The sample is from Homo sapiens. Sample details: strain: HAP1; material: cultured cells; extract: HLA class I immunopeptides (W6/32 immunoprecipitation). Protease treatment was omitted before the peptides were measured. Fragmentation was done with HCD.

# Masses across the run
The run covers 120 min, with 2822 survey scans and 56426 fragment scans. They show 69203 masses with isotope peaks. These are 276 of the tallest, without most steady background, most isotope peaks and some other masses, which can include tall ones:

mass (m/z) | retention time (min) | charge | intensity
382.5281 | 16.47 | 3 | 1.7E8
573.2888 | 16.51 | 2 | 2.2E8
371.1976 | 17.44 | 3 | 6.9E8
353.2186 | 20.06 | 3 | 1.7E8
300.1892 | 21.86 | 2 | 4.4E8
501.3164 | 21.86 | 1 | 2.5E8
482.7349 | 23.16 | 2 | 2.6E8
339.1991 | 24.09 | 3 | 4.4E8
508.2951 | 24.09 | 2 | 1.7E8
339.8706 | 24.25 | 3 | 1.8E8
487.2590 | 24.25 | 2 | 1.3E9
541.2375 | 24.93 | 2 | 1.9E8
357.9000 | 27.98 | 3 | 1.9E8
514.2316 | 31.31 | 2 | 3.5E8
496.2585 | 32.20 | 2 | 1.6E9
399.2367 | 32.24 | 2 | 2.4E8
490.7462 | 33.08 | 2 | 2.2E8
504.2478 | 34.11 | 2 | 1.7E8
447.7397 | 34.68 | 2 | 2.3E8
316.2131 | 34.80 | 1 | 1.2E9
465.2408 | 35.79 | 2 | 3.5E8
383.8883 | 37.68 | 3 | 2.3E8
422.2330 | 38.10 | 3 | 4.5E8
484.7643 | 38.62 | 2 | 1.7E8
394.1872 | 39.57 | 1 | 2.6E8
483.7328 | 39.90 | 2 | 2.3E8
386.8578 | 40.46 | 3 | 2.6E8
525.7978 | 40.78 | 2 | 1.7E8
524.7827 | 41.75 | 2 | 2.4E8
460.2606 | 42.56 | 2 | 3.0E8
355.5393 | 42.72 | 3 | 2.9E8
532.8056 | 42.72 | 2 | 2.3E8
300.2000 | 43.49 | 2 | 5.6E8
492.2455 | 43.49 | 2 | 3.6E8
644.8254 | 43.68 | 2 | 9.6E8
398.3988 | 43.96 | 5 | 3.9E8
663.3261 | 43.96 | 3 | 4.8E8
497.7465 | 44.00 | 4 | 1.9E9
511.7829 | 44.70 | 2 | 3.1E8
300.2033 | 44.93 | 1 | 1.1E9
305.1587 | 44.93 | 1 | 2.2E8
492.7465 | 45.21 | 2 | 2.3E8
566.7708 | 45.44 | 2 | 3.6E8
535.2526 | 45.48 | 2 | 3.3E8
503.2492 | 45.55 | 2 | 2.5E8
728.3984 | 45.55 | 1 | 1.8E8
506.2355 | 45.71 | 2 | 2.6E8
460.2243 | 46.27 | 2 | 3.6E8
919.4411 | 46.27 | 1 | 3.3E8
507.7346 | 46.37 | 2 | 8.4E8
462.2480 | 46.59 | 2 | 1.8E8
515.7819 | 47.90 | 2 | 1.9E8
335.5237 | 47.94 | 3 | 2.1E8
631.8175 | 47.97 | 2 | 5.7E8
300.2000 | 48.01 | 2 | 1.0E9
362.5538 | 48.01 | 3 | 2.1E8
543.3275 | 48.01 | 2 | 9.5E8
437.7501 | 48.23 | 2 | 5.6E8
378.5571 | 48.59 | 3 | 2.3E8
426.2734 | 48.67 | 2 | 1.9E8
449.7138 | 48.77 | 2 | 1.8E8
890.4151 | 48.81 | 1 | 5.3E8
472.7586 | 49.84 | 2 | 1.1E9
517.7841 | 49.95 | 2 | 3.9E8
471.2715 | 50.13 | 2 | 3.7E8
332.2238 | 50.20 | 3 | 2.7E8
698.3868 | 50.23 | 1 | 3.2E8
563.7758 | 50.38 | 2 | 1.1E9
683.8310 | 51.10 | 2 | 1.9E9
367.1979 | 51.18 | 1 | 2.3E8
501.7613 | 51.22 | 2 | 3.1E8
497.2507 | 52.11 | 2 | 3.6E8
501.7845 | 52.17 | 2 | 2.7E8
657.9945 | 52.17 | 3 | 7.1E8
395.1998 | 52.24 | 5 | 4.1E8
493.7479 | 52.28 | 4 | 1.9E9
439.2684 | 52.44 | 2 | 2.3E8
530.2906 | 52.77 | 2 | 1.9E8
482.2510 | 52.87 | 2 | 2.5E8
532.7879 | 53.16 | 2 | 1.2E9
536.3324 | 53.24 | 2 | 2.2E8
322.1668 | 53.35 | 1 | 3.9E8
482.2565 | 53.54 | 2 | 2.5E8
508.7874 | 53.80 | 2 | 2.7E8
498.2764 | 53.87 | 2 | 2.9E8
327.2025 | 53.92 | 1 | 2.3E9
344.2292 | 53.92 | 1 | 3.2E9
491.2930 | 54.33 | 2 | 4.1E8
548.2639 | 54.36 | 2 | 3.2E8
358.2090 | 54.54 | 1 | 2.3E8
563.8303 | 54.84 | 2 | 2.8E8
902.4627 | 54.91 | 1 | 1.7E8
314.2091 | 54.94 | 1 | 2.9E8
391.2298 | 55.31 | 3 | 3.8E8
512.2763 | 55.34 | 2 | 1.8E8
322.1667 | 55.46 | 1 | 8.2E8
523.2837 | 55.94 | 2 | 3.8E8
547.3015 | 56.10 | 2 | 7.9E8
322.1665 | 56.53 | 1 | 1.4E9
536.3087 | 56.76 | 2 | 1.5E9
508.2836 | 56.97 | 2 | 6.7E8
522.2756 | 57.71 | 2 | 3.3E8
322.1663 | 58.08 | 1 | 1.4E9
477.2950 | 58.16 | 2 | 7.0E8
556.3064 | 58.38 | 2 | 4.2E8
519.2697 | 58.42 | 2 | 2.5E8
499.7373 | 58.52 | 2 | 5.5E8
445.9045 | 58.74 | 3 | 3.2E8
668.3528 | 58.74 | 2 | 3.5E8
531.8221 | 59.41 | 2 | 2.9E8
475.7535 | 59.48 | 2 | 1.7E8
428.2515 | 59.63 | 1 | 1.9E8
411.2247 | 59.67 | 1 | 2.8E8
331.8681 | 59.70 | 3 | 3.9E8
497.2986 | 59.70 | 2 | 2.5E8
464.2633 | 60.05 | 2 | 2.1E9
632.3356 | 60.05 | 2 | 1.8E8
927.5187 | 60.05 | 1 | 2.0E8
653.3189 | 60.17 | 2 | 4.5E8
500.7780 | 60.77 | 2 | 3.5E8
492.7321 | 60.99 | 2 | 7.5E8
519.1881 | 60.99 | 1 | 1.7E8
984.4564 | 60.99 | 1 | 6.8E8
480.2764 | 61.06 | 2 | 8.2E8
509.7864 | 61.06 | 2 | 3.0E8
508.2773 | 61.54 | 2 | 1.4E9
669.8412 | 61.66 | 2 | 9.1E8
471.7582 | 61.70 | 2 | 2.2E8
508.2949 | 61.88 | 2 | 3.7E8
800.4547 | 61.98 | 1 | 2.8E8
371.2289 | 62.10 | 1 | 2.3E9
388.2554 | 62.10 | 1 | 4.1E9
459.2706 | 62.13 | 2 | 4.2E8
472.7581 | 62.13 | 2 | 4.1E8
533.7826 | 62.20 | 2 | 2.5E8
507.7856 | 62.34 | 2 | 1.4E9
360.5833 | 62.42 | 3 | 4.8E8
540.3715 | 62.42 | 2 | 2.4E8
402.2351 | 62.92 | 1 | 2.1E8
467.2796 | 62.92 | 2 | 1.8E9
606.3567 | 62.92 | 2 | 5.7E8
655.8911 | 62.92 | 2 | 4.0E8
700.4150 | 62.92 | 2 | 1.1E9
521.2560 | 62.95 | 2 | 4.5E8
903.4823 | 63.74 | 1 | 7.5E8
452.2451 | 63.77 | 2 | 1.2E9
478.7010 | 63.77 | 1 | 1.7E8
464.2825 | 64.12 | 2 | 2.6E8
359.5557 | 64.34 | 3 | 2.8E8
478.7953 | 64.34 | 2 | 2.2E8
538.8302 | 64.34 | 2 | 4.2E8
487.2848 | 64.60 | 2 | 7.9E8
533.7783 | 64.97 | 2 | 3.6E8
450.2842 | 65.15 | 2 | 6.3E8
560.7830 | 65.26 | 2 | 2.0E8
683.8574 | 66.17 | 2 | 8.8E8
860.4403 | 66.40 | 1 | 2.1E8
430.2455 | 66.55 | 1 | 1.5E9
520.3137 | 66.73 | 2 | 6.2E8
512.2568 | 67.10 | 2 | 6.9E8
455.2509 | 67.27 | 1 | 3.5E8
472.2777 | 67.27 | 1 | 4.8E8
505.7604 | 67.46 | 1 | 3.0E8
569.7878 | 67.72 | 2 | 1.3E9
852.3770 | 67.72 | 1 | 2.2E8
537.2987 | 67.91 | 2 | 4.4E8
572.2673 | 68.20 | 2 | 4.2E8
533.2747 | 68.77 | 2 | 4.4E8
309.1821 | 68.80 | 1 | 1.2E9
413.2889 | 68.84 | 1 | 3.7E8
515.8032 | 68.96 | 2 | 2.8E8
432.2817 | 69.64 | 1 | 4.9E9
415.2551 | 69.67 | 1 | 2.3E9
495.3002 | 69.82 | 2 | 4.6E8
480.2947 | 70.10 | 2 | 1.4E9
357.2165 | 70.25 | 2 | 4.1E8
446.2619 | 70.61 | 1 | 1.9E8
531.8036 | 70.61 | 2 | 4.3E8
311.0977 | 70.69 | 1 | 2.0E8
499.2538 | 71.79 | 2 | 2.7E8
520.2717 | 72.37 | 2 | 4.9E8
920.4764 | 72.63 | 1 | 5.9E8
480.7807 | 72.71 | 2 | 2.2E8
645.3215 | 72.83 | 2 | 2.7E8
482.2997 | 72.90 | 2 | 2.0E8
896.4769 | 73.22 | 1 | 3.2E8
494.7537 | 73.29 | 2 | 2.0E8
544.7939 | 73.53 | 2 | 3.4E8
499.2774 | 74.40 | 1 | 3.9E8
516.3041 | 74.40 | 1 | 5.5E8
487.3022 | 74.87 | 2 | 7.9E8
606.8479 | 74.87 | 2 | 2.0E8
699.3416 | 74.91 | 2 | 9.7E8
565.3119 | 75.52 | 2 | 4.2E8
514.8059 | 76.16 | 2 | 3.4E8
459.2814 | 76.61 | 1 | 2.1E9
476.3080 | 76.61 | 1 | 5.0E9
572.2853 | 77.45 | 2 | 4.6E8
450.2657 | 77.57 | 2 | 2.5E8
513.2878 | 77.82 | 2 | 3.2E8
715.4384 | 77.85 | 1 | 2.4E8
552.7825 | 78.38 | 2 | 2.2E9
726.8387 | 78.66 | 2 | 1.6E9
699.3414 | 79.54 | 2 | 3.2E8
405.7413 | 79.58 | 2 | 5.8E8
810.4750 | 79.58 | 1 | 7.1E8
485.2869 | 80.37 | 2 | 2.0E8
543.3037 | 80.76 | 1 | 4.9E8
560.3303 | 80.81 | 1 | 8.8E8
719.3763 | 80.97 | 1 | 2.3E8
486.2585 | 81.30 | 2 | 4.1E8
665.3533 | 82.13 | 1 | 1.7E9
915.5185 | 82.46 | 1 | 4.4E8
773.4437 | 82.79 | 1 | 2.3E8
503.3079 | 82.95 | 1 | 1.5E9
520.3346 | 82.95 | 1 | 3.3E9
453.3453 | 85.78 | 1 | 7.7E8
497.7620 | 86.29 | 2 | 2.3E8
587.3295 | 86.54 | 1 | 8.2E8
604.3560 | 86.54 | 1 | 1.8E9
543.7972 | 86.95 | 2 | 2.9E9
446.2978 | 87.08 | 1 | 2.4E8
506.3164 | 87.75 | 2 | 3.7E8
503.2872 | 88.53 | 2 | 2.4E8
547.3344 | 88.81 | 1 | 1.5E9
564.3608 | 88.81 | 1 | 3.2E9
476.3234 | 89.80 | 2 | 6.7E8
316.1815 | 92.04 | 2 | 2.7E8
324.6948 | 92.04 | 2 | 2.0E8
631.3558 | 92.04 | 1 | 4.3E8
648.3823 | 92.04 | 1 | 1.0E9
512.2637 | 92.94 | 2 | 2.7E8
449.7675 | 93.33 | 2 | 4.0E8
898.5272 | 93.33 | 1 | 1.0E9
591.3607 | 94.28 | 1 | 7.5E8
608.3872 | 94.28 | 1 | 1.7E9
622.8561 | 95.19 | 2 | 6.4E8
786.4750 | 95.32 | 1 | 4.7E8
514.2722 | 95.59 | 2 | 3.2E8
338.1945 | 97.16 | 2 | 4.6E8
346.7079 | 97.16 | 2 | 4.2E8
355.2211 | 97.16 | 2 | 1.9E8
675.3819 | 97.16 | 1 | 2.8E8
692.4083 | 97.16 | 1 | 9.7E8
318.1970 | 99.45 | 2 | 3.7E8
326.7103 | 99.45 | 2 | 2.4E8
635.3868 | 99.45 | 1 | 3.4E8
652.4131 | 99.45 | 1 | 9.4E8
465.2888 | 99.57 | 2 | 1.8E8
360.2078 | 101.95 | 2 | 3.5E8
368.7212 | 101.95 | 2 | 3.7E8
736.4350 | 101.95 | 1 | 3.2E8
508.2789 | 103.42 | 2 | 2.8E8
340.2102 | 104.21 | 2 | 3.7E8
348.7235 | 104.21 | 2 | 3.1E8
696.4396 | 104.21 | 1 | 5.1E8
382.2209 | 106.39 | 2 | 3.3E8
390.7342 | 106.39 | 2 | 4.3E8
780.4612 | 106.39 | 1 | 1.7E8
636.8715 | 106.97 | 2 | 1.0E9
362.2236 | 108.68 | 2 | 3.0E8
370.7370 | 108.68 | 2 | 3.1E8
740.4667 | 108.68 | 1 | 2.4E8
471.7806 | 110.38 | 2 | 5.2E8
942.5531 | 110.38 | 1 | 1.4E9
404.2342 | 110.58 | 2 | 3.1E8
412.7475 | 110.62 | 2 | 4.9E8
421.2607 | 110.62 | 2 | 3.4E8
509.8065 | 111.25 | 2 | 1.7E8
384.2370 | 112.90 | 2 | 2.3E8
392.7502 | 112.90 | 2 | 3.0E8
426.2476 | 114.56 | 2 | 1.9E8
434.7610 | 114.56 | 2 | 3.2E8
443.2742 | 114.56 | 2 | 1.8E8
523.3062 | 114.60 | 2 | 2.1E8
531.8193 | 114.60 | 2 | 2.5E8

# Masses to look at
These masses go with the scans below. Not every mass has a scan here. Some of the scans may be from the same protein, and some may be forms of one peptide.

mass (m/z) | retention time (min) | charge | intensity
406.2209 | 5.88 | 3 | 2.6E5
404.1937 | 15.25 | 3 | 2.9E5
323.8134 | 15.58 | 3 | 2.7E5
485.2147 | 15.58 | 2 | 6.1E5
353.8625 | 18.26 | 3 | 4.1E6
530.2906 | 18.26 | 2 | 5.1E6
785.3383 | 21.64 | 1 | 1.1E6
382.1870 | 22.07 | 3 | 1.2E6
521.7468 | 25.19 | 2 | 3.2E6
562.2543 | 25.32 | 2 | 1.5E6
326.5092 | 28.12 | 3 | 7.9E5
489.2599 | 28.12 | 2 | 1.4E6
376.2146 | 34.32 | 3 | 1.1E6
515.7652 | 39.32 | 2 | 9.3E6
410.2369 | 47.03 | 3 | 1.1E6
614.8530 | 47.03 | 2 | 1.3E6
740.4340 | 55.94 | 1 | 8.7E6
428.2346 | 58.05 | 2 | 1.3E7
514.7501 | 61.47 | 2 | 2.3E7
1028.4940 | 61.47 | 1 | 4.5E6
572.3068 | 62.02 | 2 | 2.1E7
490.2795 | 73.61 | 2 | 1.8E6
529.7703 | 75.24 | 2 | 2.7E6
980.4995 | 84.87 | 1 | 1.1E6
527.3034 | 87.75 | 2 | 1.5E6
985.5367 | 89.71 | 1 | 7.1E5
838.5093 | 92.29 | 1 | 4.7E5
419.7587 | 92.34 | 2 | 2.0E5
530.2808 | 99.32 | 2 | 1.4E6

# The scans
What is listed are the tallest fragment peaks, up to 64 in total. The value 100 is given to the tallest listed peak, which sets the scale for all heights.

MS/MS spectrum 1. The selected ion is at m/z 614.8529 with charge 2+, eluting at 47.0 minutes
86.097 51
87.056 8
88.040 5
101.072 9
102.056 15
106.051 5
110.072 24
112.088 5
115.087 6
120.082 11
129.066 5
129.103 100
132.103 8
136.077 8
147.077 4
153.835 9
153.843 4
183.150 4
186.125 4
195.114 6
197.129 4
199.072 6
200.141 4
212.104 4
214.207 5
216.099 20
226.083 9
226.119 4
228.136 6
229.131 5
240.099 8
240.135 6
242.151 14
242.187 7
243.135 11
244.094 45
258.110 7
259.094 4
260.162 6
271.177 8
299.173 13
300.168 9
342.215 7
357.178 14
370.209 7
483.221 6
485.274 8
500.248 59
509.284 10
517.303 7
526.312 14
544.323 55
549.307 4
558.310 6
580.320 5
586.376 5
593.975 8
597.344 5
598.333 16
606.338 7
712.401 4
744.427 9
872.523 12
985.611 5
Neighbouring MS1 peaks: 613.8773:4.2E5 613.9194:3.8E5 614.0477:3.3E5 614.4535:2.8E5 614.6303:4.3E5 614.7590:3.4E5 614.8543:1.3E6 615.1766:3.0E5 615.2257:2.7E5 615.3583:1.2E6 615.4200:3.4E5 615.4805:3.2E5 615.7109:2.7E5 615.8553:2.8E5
What each peak is: 132.103 [y1 +L]; 260.162 [y2 +Q]; 517.303 [y4 +KE]; 744.427 [y6 +NL]; 872.523 [y7 +K]; 985.611 [y8 +I]; 244.094 [b2 +NE]; 357.178 [b3 +I]; 485.274 [b4 +K]; 712.401 [b6 +NL]; 549.307 [b9++ +KEQ]; 242.151 [y2-H2O]; 243.135 [y2-NH3]; 226.083 [b2-H2O]; 87.056 [a1]; 216.099 [a2]; 606.338 [prec-NH3++]; 86.097 [immonium L/I]; 101.072 [immonium Q]; 102.056 [immonium E]
Hits:
1. NEIKNLKEQL, 0.99

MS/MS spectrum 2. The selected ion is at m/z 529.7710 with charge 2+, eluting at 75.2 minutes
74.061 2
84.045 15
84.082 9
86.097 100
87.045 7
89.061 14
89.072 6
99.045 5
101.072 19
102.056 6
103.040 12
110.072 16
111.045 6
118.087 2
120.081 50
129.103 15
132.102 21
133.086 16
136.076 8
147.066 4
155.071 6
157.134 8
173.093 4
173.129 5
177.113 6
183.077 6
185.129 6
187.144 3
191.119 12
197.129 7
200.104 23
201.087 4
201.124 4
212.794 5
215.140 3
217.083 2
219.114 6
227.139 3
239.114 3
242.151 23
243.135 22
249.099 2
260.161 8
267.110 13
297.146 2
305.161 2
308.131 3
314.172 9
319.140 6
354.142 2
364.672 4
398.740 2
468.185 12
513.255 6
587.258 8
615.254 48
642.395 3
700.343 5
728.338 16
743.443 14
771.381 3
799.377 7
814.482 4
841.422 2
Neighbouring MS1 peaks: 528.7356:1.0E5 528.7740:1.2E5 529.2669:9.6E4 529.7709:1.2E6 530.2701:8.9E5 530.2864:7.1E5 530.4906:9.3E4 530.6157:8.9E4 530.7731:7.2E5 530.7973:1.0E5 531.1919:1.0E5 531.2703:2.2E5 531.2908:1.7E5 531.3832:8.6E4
What each peak is: 132.102 [y1 +L]; 260.161 [y2 +Q]; 267.110 [b2 +HE]; 354.142 [b3 +S]; 468.185 [b4 +N]; 615.254 [b5 +F]; 308.131 [b5++]; 728.338 [b6 +I]; 364.672 [b6++]; 799.377 [b7 +A]; 242.151 [y2-H2O]; 243.135 [y2-NH3]; 314.172 [y3-NH3]; 249.099 [b2-H2O]; 239.114 [a2]; 587.258 [a5]; 700.343 [a6]; 771.381 [a7]; 157.134 [int IA-CO]; 185.129 [int IA]; 200.104 [int AQ]; 217.083 [int ES]; 84.045 [immonium E-H2O]; 86.097 [immonium L/I]; 101.072 [immonium Q]; 102.056 [immonium E]; 110.072 [immonium H]; 120.081 [immonium F]
Hits:
1. HESNFIAQL, 0.99

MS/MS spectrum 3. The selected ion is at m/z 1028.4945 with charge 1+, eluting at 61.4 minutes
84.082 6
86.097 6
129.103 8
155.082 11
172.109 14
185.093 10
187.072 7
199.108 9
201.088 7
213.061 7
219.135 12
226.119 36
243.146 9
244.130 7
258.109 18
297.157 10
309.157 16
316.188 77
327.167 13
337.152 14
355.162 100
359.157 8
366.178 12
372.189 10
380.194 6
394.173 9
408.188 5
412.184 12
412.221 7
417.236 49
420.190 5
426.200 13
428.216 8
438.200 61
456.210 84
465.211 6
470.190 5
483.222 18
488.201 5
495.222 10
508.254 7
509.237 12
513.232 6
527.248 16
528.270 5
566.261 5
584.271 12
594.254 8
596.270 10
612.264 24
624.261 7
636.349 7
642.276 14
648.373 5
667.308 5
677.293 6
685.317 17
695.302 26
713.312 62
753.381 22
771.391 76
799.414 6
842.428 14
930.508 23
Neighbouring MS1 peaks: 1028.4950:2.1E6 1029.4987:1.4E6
What each peak is: 219.135 [y2 +SL]; 316.188 [y3 +P]; 417.236 [y4 +T]; 771.391 [y8]; 842.428 [y9 +A]; 187.072 [b2 +GE]; 258.109 [b3 +A]; 355.162 [b4 +P]; 412.184 [b5 +G]; 483.222 [b6 +A]; 612.264 [b7 +E]; 713.312 [b8 +T]; 528.270 [y5-H2O]; 753.381 [y8-H2O]; 394.173 [b5-H2O]; 465.211 [b6-H2O]; 594.254 [b7-H2O]; 695.302 [b8-H2O]; 327.167 [a4]; 584.271 [a7]; 685.317 [a8]; 155.082 [int PG]; 185.093 [int PS]; 199.108 [int TP]; 201.088 [int EA]; 226.119 [int APG]; 297.157 [int APGA]; 359.157 [int GAET]; 456.210 [int PGAET]; 86.097 [immonium L/I]
Hits:
1. GEAPGAETPSL, 0.99

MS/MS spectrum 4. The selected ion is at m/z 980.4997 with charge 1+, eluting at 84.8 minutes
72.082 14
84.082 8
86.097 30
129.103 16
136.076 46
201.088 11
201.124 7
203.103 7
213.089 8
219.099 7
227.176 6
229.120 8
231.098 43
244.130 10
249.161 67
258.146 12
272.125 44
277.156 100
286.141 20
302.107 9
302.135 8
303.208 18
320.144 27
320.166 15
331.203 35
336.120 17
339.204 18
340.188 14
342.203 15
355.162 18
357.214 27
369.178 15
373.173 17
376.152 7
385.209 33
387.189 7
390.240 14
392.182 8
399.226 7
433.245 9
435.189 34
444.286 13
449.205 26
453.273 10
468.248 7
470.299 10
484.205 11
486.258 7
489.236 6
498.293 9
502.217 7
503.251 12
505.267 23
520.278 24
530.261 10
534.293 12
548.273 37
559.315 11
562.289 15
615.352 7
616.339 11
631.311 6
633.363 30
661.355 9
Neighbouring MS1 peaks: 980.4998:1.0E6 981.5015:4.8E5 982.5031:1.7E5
What each peak is: 219.099 [y2 +EA]; 320.144 [y3 +T]; 277.156 [b2 +YL]; 390.240 [b3 +L]; 505.267 [b4 +D]; 562.289 [b5 +G]; 661.355 [b6 +V]; 201.088 [y2-H2O]; 302.135 [y3-H2O]; 249.161 [a2]; 534.293 [a5]; 633.363 [a6]; 258.146 [int GVT]; 272.125 [int DGV]; 286.141 [int LDG]; 342.203 [int LLD]; 373.173 [int DGVT]; 385.209 [int LDGV]; 387.189 [int GVTE]; 399.226 [int LLDG]; 72.082 [immonium V]; 86.097 [immonium L/I]; 136.076 [immonium Y]
Hits:
1. YLLDGVTEA, 0.99

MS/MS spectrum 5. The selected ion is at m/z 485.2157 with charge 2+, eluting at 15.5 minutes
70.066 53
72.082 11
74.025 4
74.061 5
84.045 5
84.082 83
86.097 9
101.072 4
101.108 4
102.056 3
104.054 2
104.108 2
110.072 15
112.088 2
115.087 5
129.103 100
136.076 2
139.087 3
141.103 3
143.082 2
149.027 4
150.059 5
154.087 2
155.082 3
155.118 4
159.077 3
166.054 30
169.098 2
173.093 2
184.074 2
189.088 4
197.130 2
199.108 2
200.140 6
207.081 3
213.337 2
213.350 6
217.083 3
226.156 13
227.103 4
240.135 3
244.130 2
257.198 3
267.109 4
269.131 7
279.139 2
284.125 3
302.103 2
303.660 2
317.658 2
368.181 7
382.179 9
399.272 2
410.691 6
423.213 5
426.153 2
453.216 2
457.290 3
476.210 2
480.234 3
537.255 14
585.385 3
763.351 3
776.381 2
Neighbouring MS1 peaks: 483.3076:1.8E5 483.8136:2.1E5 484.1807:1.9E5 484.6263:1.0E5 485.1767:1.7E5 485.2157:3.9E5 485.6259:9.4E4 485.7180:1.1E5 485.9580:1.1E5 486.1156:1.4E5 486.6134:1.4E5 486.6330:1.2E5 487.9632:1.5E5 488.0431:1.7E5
What each peak is: 150.059 [y1 +M]; 207.081 [y2 +G]; 423.213 [b3 +REH]; 480.234 [b4 +G]; 537.255 [b5 +G]; 269.131 [b5++]; 317.658 [b6++ +P]; 763.351 [b7 +E]; 382.179 [b7++]; 410.691 [b8++ +G]; 476.210 [prec-H2O++]; 284.125 [int GPE]; 70.066 [immonium P]; 84.045 [immonium E-H2O]; 102.056 [immonium E]; 104.054 [immonium M]; 110.072 [immonium H]; 112.088 [immonium R-NH3]
Hits:
1. REHGGPEGM, 0.99

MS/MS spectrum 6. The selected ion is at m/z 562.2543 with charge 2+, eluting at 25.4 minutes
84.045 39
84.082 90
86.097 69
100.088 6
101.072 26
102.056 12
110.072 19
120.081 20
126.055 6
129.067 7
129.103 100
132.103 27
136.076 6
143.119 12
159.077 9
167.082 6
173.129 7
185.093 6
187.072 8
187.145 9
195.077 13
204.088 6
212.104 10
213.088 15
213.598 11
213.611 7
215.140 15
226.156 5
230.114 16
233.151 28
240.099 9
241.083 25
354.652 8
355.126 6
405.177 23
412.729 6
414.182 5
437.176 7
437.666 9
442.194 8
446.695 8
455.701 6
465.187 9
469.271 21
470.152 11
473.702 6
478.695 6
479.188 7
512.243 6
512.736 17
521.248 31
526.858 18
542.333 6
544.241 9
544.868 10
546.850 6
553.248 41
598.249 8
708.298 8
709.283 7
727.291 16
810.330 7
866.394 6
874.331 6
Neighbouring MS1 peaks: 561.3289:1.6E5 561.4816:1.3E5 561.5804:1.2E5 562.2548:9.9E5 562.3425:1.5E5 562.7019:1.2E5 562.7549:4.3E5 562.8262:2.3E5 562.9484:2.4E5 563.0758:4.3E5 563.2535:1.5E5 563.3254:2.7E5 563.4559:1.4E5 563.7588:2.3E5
What each peak is: 132.103 [y1 +L]; 233.151 [y2 +T]; 866.394 [y7]; 215.140 [y2-H2O]; 240.099 [b2-H2O]; 241.083 [b2-NH3]; 355.126 [b3-H2O]; 470.152 [b4-H2O]; 598.249 [b5-H2O]; 727.291 [b6-NH3]; 874.331 [b7-NH3]; 437.176 [b7-H2O++]; 437.666 [b7-NH3++]; 101.072 [a1]; 230.114 [a2]; 553.248 [prec-H2O++]; 84.045 [immonium E-H2O]; 84.082 [immonium K-NH3]; 86.097 [immonium L/I]; 102.056 [immonium E]
Hits:
1. QEDDKQM(+15.99)TL, 0.90

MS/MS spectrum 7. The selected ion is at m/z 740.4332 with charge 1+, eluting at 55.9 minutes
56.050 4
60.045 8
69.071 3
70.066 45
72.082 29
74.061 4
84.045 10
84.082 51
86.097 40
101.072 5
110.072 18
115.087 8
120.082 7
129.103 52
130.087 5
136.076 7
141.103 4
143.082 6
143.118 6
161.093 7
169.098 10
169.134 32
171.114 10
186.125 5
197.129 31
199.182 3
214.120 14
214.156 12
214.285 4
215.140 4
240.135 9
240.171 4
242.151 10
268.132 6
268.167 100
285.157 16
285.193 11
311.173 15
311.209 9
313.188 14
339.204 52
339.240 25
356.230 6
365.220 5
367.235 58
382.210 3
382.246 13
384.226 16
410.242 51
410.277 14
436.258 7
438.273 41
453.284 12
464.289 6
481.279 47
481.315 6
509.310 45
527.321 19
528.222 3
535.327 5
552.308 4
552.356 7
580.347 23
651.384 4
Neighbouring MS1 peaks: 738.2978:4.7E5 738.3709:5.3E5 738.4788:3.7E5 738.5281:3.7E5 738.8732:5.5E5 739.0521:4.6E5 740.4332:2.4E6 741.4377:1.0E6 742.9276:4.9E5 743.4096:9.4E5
What each peak is: 161.093 [y2 +AA]; 197.129 [b2 +PV]; 268.167 [b3 +A]; 367.235 [b4 +V]; 438.273 [b5 +A]; 509.310 [b6 +A]; 580.347 [b7 +A]; 651.384 [b8 +A]; 143.082 [y2-H2O]; 214.120 [y3-H2O]; 285.157 [y4-H2O]; 169.134 [a2]; 240.171 [a3]; 339.240 [a4]; 410.277 [a5]; 481.315 [a6]; 552.356 [a7]; 242.151 [int AVA]; 313.188 [int AVAA]; 70.066 [immonium P]; 72.082 [immonium V]
Hits:
1. PVAVAAAAA, 0.35
2. AAAPVAVAA, 0.20
3. APVAVAAAA, 0.20
4. PVAAAAVAA, 0.10
More than one peptide fits the precursor and some of the fragments.

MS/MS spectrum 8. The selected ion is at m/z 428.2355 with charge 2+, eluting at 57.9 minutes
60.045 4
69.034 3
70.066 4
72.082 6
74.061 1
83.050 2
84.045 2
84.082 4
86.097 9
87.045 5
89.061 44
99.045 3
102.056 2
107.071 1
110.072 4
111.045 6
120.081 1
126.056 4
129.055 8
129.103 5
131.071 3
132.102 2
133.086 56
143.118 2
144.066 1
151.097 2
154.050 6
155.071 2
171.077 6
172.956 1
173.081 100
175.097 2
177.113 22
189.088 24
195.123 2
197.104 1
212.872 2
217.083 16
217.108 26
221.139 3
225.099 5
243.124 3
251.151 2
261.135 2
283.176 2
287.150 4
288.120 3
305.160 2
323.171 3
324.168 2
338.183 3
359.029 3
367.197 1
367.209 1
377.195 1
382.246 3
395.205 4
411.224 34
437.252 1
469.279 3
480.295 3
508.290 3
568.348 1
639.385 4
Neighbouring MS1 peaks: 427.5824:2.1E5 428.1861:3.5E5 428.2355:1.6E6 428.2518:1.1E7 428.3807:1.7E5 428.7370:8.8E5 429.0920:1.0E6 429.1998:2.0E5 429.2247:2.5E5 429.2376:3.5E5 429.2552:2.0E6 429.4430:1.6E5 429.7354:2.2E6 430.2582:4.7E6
What each peak is: 132.102 [y1 +L]; 382.246 [y3 +HL]; 469.279 [y4 +S]; 568.348 [y5 +V]; 639.385 [y6 +A]; 217.083 [b2 +SE]; 288.120 [b3 +A]; 60.045 [a1]; 189.088 [a2]; 72.082 [immonium V]; 84.045 [immonium E-H2O]; 86.097 [immonium L/I]; 102.056 [immonium E]; 110.072 [immonium H]
Hits:
1. SEAVSHLL, 0.99

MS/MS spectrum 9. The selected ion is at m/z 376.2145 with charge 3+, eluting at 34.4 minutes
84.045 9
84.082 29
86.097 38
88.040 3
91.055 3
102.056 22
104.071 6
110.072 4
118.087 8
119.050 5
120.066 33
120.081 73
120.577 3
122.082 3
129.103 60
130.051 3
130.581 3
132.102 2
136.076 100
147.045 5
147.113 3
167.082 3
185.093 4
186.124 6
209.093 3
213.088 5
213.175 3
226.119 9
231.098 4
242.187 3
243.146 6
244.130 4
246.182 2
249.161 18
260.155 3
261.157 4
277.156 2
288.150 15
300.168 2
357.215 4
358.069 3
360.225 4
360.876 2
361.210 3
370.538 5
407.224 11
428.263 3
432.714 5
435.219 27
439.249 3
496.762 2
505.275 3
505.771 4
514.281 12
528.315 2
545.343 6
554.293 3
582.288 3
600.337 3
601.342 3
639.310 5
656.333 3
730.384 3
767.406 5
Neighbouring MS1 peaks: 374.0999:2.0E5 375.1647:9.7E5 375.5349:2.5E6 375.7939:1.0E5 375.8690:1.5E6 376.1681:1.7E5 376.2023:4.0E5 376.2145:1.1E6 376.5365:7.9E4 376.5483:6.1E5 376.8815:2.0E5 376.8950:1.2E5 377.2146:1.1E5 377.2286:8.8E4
What each peak is: 118.087 [y1 +V]; 246.182 [y2 +K]; 360.225 [y3 +N]; 545.343 [y5 +GK]; 288.150 [b2 +RM]; 435.219 [b3 +F]; 582.288 [b4 +F]; 639.310 [b5 +G]; 767.406 [b6 +K]; 505.275 [b8++ +NK]; 528.315 [y5-NH3]; 432.714 [b7-NH3++]; 496.762 [b8-NH3++]; 260.155 [a2]; 407.224 [a3]; 554.293 [a4]; 370.538 [prec-NH3+++]; 300.168 [int GKN]; 428.263 [int GKNK]; 84.082 [immonium K-NH3]; 120.081 [immonium F]
Hits:
1. RMFFGKNKV, 0.99

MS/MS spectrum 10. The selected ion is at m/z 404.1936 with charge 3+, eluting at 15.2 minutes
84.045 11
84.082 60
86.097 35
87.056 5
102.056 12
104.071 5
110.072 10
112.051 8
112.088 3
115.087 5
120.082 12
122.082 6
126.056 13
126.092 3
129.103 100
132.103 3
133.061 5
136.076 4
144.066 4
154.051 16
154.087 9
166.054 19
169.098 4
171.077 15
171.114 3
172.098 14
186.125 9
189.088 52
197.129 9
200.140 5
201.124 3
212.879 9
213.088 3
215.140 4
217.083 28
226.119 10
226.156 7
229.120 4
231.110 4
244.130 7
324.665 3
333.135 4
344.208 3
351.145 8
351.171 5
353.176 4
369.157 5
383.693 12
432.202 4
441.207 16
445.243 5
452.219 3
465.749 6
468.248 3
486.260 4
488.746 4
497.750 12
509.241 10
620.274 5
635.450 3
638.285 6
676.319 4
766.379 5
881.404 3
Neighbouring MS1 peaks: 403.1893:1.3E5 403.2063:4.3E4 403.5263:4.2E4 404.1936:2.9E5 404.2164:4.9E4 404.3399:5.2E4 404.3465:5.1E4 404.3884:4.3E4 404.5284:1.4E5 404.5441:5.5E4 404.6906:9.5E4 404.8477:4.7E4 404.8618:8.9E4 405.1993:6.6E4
What each peak is: 166.054 [y1 +M(+15.99)]; 351.171 [y3 +GK]; 452.219 [y4 +T]; 509.241 [y5 +G]; 638.285 [y6 +E]; 766.379 [y7 +K]; 383.693 [y7++]; 881.404 [y8 +D]; 441.207 [y8++]; 497.750 [y9++ +I]; 217.083 [b2 +SE]; 445.243 [y5-CH4SO]; 620.274 [y6-H2O]; 432.202 [y8-H2O++]; 465.749 [y9-CH4SO++]; 488.746 [y9-H2O++]; 189.088 [a2]; 486.260 [int EIDK]; 84.045 [immonium E-H2O]; 84.082 [immonium K-NH3]; 86.097 [immonium L/I]; 102.056 [immonium E]
Hits:
1. SEIDKEGTGKM(+15.99), 0.99

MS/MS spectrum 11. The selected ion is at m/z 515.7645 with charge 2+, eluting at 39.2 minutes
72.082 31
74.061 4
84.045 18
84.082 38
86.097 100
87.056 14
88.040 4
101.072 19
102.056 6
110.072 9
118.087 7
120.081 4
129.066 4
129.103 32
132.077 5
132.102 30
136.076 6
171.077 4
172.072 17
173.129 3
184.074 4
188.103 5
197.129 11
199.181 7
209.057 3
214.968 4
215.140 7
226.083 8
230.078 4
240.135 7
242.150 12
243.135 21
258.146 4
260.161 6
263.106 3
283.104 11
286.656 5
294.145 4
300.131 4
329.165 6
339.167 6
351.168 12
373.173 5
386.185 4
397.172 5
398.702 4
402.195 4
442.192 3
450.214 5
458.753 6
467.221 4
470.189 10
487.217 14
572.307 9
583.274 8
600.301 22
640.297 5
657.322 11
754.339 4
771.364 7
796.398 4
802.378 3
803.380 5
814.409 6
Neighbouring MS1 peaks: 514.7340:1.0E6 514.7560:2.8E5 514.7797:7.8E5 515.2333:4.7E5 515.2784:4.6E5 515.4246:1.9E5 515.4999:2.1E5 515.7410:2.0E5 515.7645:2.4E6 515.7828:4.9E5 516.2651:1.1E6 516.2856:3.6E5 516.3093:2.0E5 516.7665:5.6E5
What each peak is: 132.102 [y1 +L]; 260.161 [y2 +Q]; 258.146 [b2 +KE]; 373.173 [b3 +D]; 487.217 [b4 +N]; 600.301 [b5 +I]; 657.322 [b6 +G]; 329.165 [b6++]; 771.364 [b7 +N]; 386.185 [b7++]; 450.214 [b8++ +Q]; 242.150 [y2-H2O]; 243.135 [y2-NH3]; 240.135 [b2-H2O]; 470.189 [b4-NH3]; 583.274 [b5-NH3]; 640.297 [b6-NH3]; 754.339 [b7-NH3]; 572.307 [a5]; 172.072 [int GN]; 230.078 [int DN]; 300.131 [int GNQ]; 84.045 [immonium E-H2O]; 84.082 [immonium K-NH3]; 86.097 [immonium L/I]; 87.056 [immonium N]; 88.040 [immonium D]; 101.072 [immonium Q]; 102.056 [immonium E]
Hits:
1. KEDNIGNQL, 0.99

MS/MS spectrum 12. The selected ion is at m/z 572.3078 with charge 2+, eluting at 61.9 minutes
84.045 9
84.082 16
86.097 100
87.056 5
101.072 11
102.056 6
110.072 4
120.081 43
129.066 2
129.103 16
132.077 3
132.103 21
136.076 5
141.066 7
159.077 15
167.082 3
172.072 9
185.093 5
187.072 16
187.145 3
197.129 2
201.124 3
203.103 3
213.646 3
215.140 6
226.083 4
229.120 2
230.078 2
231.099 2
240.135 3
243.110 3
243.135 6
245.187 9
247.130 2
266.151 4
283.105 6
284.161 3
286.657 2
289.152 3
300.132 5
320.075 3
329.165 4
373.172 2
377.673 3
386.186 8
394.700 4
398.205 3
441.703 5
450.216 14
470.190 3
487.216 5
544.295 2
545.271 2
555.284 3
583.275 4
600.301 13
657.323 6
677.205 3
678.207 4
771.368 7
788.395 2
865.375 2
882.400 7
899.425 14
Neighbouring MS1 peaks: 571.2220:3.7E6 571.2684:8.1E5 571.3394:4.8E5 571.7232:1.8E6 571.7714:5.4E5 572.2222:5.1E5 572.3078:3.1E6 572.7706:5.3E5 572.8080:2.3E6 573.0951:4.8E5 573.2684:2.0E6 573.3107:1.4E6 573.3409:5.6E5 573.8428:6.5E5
Compared with scan 11, this peptide measures about 113.09 Da heavier. The peaks in common include scan 11's b4, b5, b6, b6++, b7, b7++, b8++ and y1.
What each peak is: 132.103 [y1 +L]; 245.187 [y2 +L]; 373.172 [b3 +KED]; 487.216 [b4 +N]; 600.301 [b5 +I]; 657.323 [b6 +G]; 329.165 [b6++]; 771.368 [b7 +N]; 386.186 [b7++]; 899.425 [b8 +Q]; 450.216 [b8++]; 240.135 [b2-H2O]; 470.190 [b4-NH3]; 583.275 [b5-NH3]; 377.673 [b7-NH3++]; 882.400 [b8-NH3]; 441.703 [b8-NH3++]; 172.072 [int GN]; 230.078 [int DN]; 243.110 [int NQ]; 300.132 [int GNQ]; 84.045 [immonium E-H2O]; 84.082 [immonium K-NH3]; 86.097 [immonium L/I]; 87.056 [immonium N]; 101.072 [immonium Q]; 102.056 [immonium E]
Hits:
1. KEDNIGNQLL, 0.99

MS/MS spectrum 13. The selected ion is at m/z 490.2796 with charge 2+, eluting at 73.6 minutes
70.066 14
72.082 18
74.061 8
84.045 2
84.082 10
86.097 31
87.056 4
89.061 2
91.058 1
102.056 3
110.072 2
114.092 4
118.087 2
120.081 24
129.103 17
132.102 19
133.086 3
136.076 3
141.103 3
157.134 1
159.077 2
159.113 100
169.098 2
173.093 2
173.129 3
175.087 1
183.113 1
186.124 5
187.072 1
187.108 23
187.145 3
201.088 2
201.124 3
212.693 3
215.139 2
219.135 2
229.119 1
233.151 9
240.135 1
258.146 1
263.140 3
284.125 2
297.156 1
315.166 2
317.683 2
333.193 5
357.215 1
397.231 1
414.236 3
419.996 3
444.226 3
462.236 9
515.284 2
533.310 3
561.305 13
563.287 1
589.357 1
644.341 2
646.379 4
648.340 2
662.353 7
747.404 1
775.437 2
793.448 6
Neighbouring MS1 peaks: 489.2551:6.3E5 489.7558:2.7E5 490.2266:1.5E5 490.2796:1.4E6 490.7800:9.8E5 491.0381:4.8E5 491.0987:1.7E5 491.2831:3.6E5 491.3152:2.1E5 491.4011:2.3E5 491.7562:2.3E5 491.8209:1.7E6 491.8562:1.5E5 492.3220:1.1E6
What each peak is: 132.102 [y1 +L]; 233.151 [y2 +T]; 589.357 [y5 +KEV]; 646.379 [y6 +G]; 793.448 [y7 +F]; 397.231 [y7++]; 187.108 [b2 +SV]; 648.340 [b6]; 747.404 [b7 +V]; 114.092 [y1-H2O]; 215.139 [y2-H2O]; 775.437 [y7-H2O]; 169.098 [b2-H2O]; 159.113 [a2]; 173.129 [int VT-CO]; 183.113 [int VT-H2O]; 186.124 [int GK]; 201.124 [int VT]; 229.119 [int EV]; 240.135 [int KE-H2O]; 258.146 [int KE]; 297.156 [int GKE-H2O]; 315.166 [int GKE]; 333.193 [int FGK]; 357.215 [int KEV]; 414.236 [int GKEV]; 462.236 [int FGKE]; 72.082 [immonium V]; 74.061 [immonium T]; 84.045 [immonium E-H2O]; 84.082 [immonium K-NH3]; 86.097 [immonium L/I]; 102.056 [immonium E]; 120.081 [immonium F]
Hits:
1. SVFGKEVTL, 0.99

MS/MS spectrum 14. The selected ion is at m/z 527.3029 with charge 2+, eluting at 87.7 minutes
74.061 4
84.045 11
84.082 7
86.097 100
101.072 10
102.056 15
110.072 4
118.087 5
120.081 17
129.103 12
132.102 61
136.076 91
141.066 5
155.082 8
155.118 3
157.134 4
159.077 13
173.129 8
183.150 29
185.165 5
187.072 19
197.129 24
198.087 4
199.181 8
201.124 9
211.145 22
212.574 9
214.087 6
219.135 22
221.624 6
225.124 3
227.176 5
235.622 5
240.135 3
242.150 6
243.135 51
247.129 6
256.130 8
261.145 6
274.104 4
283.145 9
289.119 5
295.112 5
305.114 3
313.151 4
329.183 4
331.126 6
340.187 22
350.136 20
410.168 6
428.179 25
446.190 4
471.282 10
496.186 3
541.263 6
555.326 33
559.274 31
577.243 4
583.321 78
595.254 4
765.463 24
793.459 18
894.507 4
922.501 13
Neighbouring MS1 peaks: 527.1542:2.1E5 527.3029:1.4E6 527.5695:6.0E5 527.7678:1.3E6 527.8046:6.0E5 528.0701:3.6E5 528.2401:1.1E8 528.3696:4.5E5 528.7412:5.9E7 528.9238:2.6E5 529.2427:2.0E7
What each peak is: 132.102 [y1 +I]; 261.145 [y2 +E]; 471.282 [y4 +PI]; 235.622 [b4++]; 583.321 [b5 +I]; 793.459 [b7 +PI]; 922.501 [b8 +E]; 243.135 [y2-H2O]; 555.326 [a5]; 765.463 [a7]; 894.507 [a8]; 340.187 [int PIE]; 84.045 [immonium E-H2O]; 86.097 [immonium L/I]; 102.056 [immonium E]
Hits:
1. RESPIPIEI, 0.98

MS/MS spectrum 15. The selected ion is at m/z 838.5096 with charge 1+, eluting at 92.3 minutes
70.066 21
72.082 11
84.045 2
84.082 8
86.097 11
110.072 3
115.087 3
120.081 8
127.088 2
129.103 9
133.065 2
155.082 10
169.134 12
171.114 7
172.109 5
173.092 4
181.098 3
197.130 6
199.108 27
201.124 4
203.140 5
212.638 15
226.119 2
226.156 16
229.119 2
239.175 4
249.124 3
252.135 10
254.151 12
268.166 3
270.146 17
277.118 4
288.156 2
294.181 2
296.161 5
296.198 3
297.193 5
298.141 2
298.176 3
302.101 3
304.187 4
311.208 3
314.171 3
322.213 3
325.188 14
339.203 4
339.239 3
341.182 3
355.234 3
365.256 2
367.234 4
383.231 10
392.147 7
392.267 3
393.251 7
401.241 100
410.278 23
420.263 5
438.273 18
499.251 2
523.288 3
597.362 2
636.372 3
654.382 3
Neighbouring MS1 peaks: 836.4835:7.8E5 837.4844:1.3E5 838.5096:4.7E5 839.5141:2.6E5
What each peak is: 203.140 [y2 +AI]; 304.187 [y3 +T]; 401.241 [y4 +P]; 597.362 [y6 +PV]; 654.382 [y7 +G]; 339.203 [b4]; 438.273 [b5 +V]; 636.372 [b7 +PT]; 383.231 [y4-H2O]; 420.263 [b5-H2O]; 311.208 [a4]; 410.278 [a5]; 252.135 [int PTA-H2O]; 254.151 [int GPV]; 268.166 [int LGP]; 270.146 [int PTA]; 294.181 [int PVP]; 298.176 [int VPT]; 367.234 [int LGPV]; 70.066 [immonium P]; 72.082 [immonium V]; 86.097 [immonium L/I]
Hits:
1. ALGPVPTAI, 0.99

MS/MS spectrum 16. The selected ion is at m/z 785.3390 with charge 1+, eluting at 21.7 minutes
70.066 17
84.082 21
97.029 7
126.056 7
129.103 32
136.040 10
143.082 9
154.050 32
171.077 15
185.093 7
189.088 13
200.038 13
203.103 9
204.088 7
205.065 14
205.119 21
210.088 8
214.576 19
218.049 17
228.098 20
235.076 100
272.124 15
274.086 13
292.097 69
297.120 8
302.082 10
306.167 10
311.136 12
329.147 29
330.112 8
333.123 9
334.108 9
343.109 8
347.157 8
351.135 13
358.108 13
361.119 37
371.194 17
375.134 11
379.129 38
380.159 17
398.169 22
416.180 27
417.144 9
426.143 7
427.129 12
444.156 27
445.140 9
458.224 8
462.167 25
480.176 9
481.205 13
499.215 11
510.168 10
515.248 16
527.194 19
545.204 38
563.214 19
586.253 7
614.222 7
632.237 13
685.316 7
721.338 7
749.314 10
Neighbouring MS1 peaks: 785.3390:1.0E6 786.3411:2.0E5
What each peak is: 205.119 [y2 +SV]; 306.167 [y3 +T]; 235.076 [b2 +SM(+15.99)]; 292.097 [b3 +G]; 379.129 [b4 +S]; 480.176 [b5 +T]; 171.077 [b2-CH4SO]; 228.098 [b3-CH4SO]; 361.119 [b4-H2O]; 416.180 [b5-CH4SO]; 462.167 [b5-H2O]; 563.214 [b6-H2O]; 351.135 [a4]; 721.338 [prec-CH4SO]; 347.157 [int GSTT]
Hits:
1. SM(+15.99)GSTTSV, 0.95

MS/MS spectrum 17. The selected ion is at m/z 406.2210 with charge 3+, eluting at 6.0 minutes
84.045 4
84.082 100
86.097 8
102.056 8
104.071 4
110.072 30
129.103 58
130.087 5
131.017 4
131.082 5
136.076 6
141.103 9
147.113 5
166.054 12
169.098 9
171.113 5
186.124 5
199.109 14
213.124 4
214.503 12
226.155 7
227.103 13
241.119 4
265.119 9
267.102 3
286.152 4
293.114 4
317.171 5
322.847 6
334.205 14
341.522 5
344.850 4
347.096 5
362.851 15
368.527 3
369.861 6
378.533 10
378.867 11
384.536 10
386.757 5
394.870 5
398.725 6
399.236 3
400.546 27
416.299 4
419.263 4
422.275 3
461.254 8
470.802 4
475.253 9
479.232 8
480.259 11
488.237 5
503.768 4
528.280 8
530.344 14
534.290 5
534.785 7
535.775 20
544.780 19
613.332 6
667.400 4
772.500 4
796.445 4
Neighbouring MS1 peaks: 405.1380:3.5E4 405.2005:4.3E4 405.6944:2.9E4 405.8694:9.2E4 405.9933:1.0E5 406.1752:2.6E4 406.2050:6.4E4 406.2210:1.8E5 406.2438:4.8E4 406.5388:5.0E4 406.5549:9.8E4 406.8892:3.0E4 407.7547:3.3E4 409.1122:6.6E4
What each peak is: 416.299 [y3 +KRL]; 530.344 [y4 +N]; 667.400 [y5 +H]; 334.205 [y5++]; 796.445 [y6 +E]; 398.725 [y6++]; 480.259 [y7++ +Y]; 544.780 [y8++ +E]; 535.775 [y8-H2O++]; 241.119 [b2-NH3]; 400.546 [prec-NH3+++]; 84.045 [immonium E-H2O]; 84.082 [immonium K-NH3]; 86.097 [immonium L/I]; 102.056 [immonium E]; 110.072 [immonium H]; 136.076 [immonium Y]
Hits:
1. KEYEHNKRL, 0.99

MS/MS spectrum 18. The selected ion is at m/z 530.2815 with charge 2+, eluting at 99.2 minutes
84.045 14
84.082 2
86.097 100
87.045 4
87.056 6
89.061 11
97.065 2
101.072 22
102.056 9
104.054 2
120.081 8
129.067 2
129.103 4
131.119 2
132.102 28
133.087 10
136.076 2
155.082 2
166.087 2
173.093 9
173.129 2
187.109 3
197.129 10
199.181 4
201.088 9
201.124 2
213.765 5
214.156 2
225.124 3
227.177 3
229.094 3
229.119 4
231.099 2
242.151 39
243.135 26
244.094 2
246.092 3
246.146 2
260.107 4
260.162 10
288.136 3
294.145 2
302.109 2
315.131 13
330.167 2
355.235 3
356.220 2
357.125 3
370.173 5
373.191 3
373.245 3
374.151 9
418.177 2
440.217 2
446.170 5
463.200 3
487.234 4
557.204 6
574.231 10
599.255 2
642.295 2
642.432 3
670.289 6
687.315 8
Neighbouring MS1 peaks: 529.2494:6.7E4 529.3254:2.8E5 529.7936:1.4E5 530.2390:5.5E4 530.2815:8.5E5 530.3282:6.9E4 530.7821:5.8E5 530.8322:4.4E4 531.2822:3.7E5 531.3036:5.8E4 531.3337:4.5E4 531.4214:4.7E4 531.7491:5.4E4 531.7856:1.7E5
What each peak is: 132.102 [y1 +L]; 260.162 [y2 +Q]; 373.245 [y3 +I]; 201.088 [b2 +AE]; 315.131 [b3 +N]; 446.170 [b4 +M]; 574.231 [b5 +Q]; 687.315 [b6 +I]; 242.151 [y2-H2O]; 243.135 [y2-NH3]; 355.235 [y3-H2O]; 356.220 [y3-NH3]; 557.204 [b5-NH3]; 670.289 [b6-NH3]; 173.093 [a2]; 418.177 [a4]; 199.181 [int II-CO]; 227.177 [int II]; 244.094 [int EN]; 246.092 [int NM]; 260.107 [int MQ]; 373.191 [int MQI]; 374.151 [int NMQ]; 487.234 [int NMQI]; 84.045 [immonium E-H2O]; 86.097 [immonium L/I]; 87.056 [immonium N]; 101.072 [immonium Q]; 102.056 [immonium E]; 104.054 [immonium M]
Hits:
1. AENMQIIQL, 0.99

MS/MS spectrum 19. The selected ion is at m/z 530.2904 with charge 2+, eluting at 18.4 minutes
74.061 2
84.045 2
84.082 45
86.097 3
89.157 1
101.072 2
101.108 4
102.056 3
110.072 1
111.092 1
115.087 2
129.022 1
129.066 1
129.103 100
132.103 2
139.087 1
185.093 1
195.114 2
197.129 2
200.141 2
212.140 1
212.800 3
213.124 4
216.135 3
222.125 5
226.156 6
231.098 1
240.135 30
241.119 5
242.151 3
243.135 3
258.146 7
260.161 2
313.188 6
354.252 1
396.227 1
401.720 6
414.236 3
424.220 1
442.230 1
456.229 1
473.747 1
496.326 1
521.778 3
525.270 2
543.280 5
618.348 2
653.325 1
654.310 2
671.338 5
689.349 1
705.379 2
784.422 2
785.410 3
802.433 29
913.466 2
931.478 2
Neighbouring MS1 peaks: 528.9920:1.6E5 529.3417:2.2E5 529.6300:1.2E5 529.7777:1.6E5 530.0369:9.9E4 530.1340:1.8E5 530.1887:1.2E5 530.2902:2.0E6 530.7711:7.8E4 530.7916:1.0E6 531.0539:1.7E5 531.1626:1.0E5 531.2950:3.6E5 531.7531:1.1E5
What each peak is: 132.103 [y1 +L]; 260.161 [y2 +Q]; 618.348 [y5 +KTE]; 705.379 [y6 +S]; 802.433 [y7 +P]; 401.720 [y7++]; 931.478 [y8 +E]; 258.146 [b2 +KE]; 442.230 [b4 +PS]; 242.151 [y2-H2O]; 243.135 [y2-NH3]; 784.422 [y7-H2O]; 785.410 [y7-NH3]; 913.466 [y8-H2O]; 240.135 [b2-H2O]; 241.119 [b2-NH3]; 424.220 [b4-H2O]; 456.229 [b8-NH3++]; 101.108 [a1]; 414.236 [a4]; 521.778 [prec-NH3++]; 313.188 [int PSK]; 543.280 [int PSKTE]; 671.338 [int PSKTEQ]; 74.061 [immonium T]; 84.045 [immonium E-H2O]; 84.082 [immonium K-NH3]; 86.097 [immonium L/I]; 101.072 [immonium Q]; 102.056 [immonium E]
Hits:
1. KEPSKTEQL, 0.95

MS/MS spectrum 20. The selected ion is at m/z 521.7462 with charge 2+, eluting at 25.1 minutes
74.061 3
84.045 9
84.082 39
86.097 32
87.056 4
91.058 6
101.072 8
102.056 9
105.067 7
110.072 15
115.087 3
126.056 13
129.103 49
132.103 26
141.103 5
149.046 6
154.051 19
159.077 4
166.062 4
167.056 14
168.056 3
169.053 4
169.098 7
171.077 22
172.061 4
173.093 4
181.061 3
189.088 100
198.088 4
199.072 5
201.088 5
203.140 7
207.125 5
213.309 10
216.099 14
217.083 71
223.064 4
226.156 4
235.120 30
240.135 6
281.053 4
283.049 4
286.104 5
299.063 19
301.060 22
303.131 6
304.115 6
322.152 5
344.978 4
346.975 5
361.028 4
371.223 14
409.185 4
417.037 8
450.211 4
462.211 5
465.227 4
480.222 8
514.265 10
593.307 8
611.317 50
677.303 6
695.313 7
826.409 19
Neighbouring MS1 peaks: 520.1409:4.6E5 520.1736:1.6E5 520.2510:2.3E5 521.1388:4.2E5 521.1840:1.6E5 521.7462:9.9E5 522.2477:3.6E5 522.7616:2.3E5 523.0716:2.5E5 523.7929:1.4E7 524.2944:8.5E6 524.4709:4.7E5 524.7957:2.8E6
What each peak is: 132.103 [y1 +L]; 203.140 [y2 +A]; 514.265 [y5 +HSS]; 611.317 [y6 +P]; 826.409 [y8 +SQ]; 217.083 [b2 +SE]; 304.115 [b3 +S]; 593.307 [y6-H2O]; 199.072 [b2-H2O]; 286.104 [b3-H2O]; 189.088 [a2]; 159.077 [int SA]; 198.088 [int SQ-H2O]; 207.125 [int PH-CO]; 216.099 [int SQ]; 235.120 [int PH]; 322.152 [int PHS]; 409.185 [int PHSS]; 450.211 [int SQPH]; 480.222 [int PHSSA]; 84.045 [immonium E-H2O]; 86.097 [immonium L/I]; 101.072 [immonium Q]; 102.056 [immonium E]; 110.072 [immonium H]
Hits:
1. SESQPHSSAL, 0.99

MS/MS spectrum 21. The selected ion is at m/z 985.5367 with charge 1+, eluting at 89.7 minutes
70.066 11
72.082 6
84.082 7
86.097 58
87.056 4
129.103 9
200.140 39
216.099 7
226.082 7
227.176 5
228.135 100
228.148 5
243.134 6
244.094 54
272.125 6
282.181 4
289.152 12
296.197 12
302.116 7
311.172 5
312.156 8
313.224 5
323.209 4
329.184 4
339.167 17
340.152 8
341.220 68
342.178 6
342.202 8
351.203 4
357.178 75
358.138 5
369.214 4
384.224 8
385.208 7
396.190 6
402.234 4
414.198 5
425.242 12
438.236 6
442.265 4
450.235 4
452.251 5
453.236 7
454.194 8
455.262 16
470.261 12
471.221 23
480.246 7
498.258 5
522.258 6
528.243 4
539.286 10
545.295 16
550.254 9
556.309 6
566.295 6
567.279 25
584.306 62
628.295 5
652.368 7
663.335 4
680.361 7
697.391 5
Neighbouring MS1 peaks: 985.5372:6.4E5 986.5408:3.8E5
What each peak is: 289.152 [y3 +NGV]; 402.234 [y4 +I]; 228.135 [b2 +NL]; 341.220 [b3 +I]; 455.262 [b4 +N]; 584.306 [b5 +E]; 697.391 [b6 +I]; 384.224 [y4-H2O]; 385.208 [y4-NH3]; 628.295 [y6-NH3]; 438.236 [b4-NH3]; 566.295 [b5-H2O]; 567.279 [b5-NH3]; 680.361 [b6-NH3]; 87.056 [a1]; 200.140 [a2]; 313.224 [a3]; 556.309 [a5]; 216.099 [int NE-CO]; 226.082 [int NE-H2O]; 227.176 [int LI]; 243.134 [int EI]; 244.094 [int NE]; 339.167 [int INE-H2O]; 357.178 [int INE]; 414.198 [int EING]; 470.261 [int LINE]; 471.221 [int NEIN]; 72.082 [immonium V]; 86.097 [immonium L/I]
Hits:
1. NLINEINGV, 0.99

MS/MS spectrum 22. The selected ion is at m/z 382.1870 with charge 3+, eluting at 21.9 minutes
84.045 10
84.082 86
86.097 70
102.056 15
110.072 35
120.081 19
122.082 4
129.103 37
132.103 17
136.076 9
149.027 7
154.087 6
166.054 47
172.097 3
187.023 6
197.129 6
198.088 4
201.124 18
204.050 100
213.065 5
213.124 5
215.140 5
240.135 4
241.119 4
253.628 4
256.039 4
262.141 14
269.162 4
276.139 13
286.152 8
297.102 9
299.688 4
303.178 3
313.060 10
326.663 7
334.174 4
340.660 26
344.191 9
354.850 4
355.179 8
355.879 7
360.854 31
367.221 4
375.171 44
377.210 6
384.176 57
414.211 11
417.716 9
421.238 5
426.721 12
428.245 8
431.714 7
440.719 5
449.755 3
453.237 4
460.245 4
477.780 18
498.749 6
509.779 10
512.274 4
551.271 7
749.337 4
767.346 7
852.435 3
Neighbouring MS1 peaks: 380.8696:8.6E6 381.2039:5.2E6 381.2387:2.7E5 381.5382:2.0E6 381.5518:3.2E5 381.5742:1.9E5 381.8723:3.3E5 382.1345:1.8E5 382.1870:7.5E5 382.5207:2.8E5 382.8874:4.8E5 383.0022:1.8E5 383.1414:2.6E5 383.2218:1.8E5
What each peak is: 166.054 [y1 +M(+15.99)]; 286.152 [b2 +RE]; 414.211 [b3 +Q]; 551.271 [b4 +H]; 276.139 [b4++]; 340.660 [b5++ +E]; 767.346 [b6 +S]; 384.176 [b6++]; 440.719 [b7++ +I]; 201.124 [y2-CH4SO]; 749.337 [b6-H2O]; 375.171 [b6-H2O++]; 431.714 [b7-H2O++]; 360.854 [prec-CH4SO+++]; 84.045 [immonium E-H2O]; 86.097 [immonium L/I]; 102.056 [immonium E]; 110.072 [immonium H]
Hits:
1. REQHESIVM(+15.99), 0.99

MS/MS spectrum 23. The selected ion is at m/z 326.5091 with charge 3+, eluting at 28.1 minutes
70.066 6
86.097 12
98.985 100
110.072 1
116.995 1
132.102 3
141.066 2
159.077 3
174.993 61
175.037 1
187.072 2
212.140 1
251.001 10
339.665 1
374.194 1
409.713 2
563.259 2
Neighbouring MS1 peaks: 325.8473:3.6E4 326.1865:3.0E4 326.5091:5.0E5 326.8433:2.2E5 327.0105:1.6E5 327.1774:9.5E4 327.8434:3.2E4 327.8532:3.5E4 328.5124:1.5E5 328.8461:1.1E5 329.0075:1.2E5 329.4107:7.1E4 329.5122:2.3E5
What each peak is: 132.102 [y1 +L]; 187.072 [b2 +GE]; 339.665 [b6++]; 563.259 [b5-H2O]; 159.077 [a2]; 70.066 [immonium P]; 86.097 [immonium L/I]; 110.072 [immonium H]
Hits:
1. GEEKHPPAL, 0.90

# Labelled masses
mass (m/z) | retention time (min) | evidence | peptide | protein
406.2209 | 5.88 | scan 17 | KEYEHNKRL | CEP95
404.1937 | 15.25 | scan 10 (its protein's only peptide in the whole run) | SEIDKEGTGKM(+15.99) | CETN2 (rests on one peptide)
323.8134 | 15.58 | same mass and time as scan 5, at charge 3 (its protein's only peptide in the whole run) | REHGGPEGM | EIF4A2 (rests on one peptide)
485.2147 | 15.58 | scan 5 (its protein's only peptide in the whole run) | REHGGPEGM | EIF4A2 (rests on one peptide)
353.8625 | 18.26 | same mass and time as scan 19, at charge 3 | KEPSKTEQL | AMOT
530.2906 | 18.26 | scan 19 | KEPSKTEQL | AMOT
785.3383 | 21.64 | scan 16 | SM(+15.99)GSTTSV | TRIP12
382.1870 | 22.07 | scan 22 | REQHESIVM(+15.99) | CEP152
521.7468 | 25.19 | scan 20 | SESQPHSSAL | AKIRIN1
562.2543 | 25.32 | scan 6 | QEDDKQM(+15.99)TL | MDN1
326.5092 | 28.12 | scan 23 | GEEKHPPAL | CIC
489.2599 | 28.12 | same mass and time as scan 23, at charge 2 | GEEKHPPAL | CIC
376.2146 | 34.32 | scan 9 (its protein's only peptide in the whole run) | RMFFGKNKV | MRTO4 (rests on one peptide)
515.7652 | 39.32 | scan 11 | KEDNIGNQL | NKRF
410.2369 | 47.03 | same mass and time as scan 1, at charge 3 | NEIKNLKEQL | DZIP3
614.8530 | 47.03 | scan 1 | NEIKNLKEQL | DZIP3
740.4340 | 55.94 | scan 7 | PVAVAAAAA (only a guess) | -
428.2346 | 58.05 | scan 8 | SEAVSHLL | MDN1
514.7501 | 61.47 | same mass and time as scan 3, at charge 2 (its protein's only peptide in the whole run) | GEAPGAETPSL | TMUB1 (rests on one peptide)
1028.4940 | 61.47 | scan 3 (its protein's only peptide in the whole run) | GEAPGAETPSL | TMUB1 (rests on one peptide)
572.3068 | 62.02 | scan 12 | KEDNIGNQLL | NKRF
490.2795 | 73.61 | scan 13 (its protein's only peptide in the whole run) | SVFGKEVTL | RBM43 (rests on one peptide)
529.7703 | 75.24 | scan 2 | HESNFIAQL | MDN1
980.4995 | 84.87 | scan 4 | YLLDGVTEA | AHCTF1
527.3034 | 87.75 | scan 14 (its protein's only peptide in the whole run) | RESPIPIEI | RC3H1 (rests on one peptide)
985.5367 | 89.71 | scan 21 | NLINEINGV | EIF4G3
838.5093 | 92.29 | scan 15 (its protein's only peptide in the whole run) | ALGPVPTAI | EIF2AK4 (rests on one peptide)
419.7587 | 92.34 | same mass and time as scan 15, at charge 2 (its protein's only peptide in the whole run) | ALGPVPTAI | EIF2AK4 (rests on one peptide)
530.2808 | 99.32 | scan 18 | AENMQIIQL | CEP152

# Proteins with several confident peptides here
- Scans 2, 6 and 8: 3 peptides of Midasin (MDN1, Q9NU22). These scans cover residues 3735-3742, 3856-3864 and 5076-5084 of its 5596 residues.
- Scans 11 and 12: 2 peptides of NF-kappa-B-repressing factor (NKRF, O15226). These scans cover residues 550-559 of its 690 residues.
- Scans 18 and 22: 2 peptides of Centrosomal protein of 152 kDa (CEP152, O94986). These scans cover residues 233-241 and 356-364 of its 1710 residues.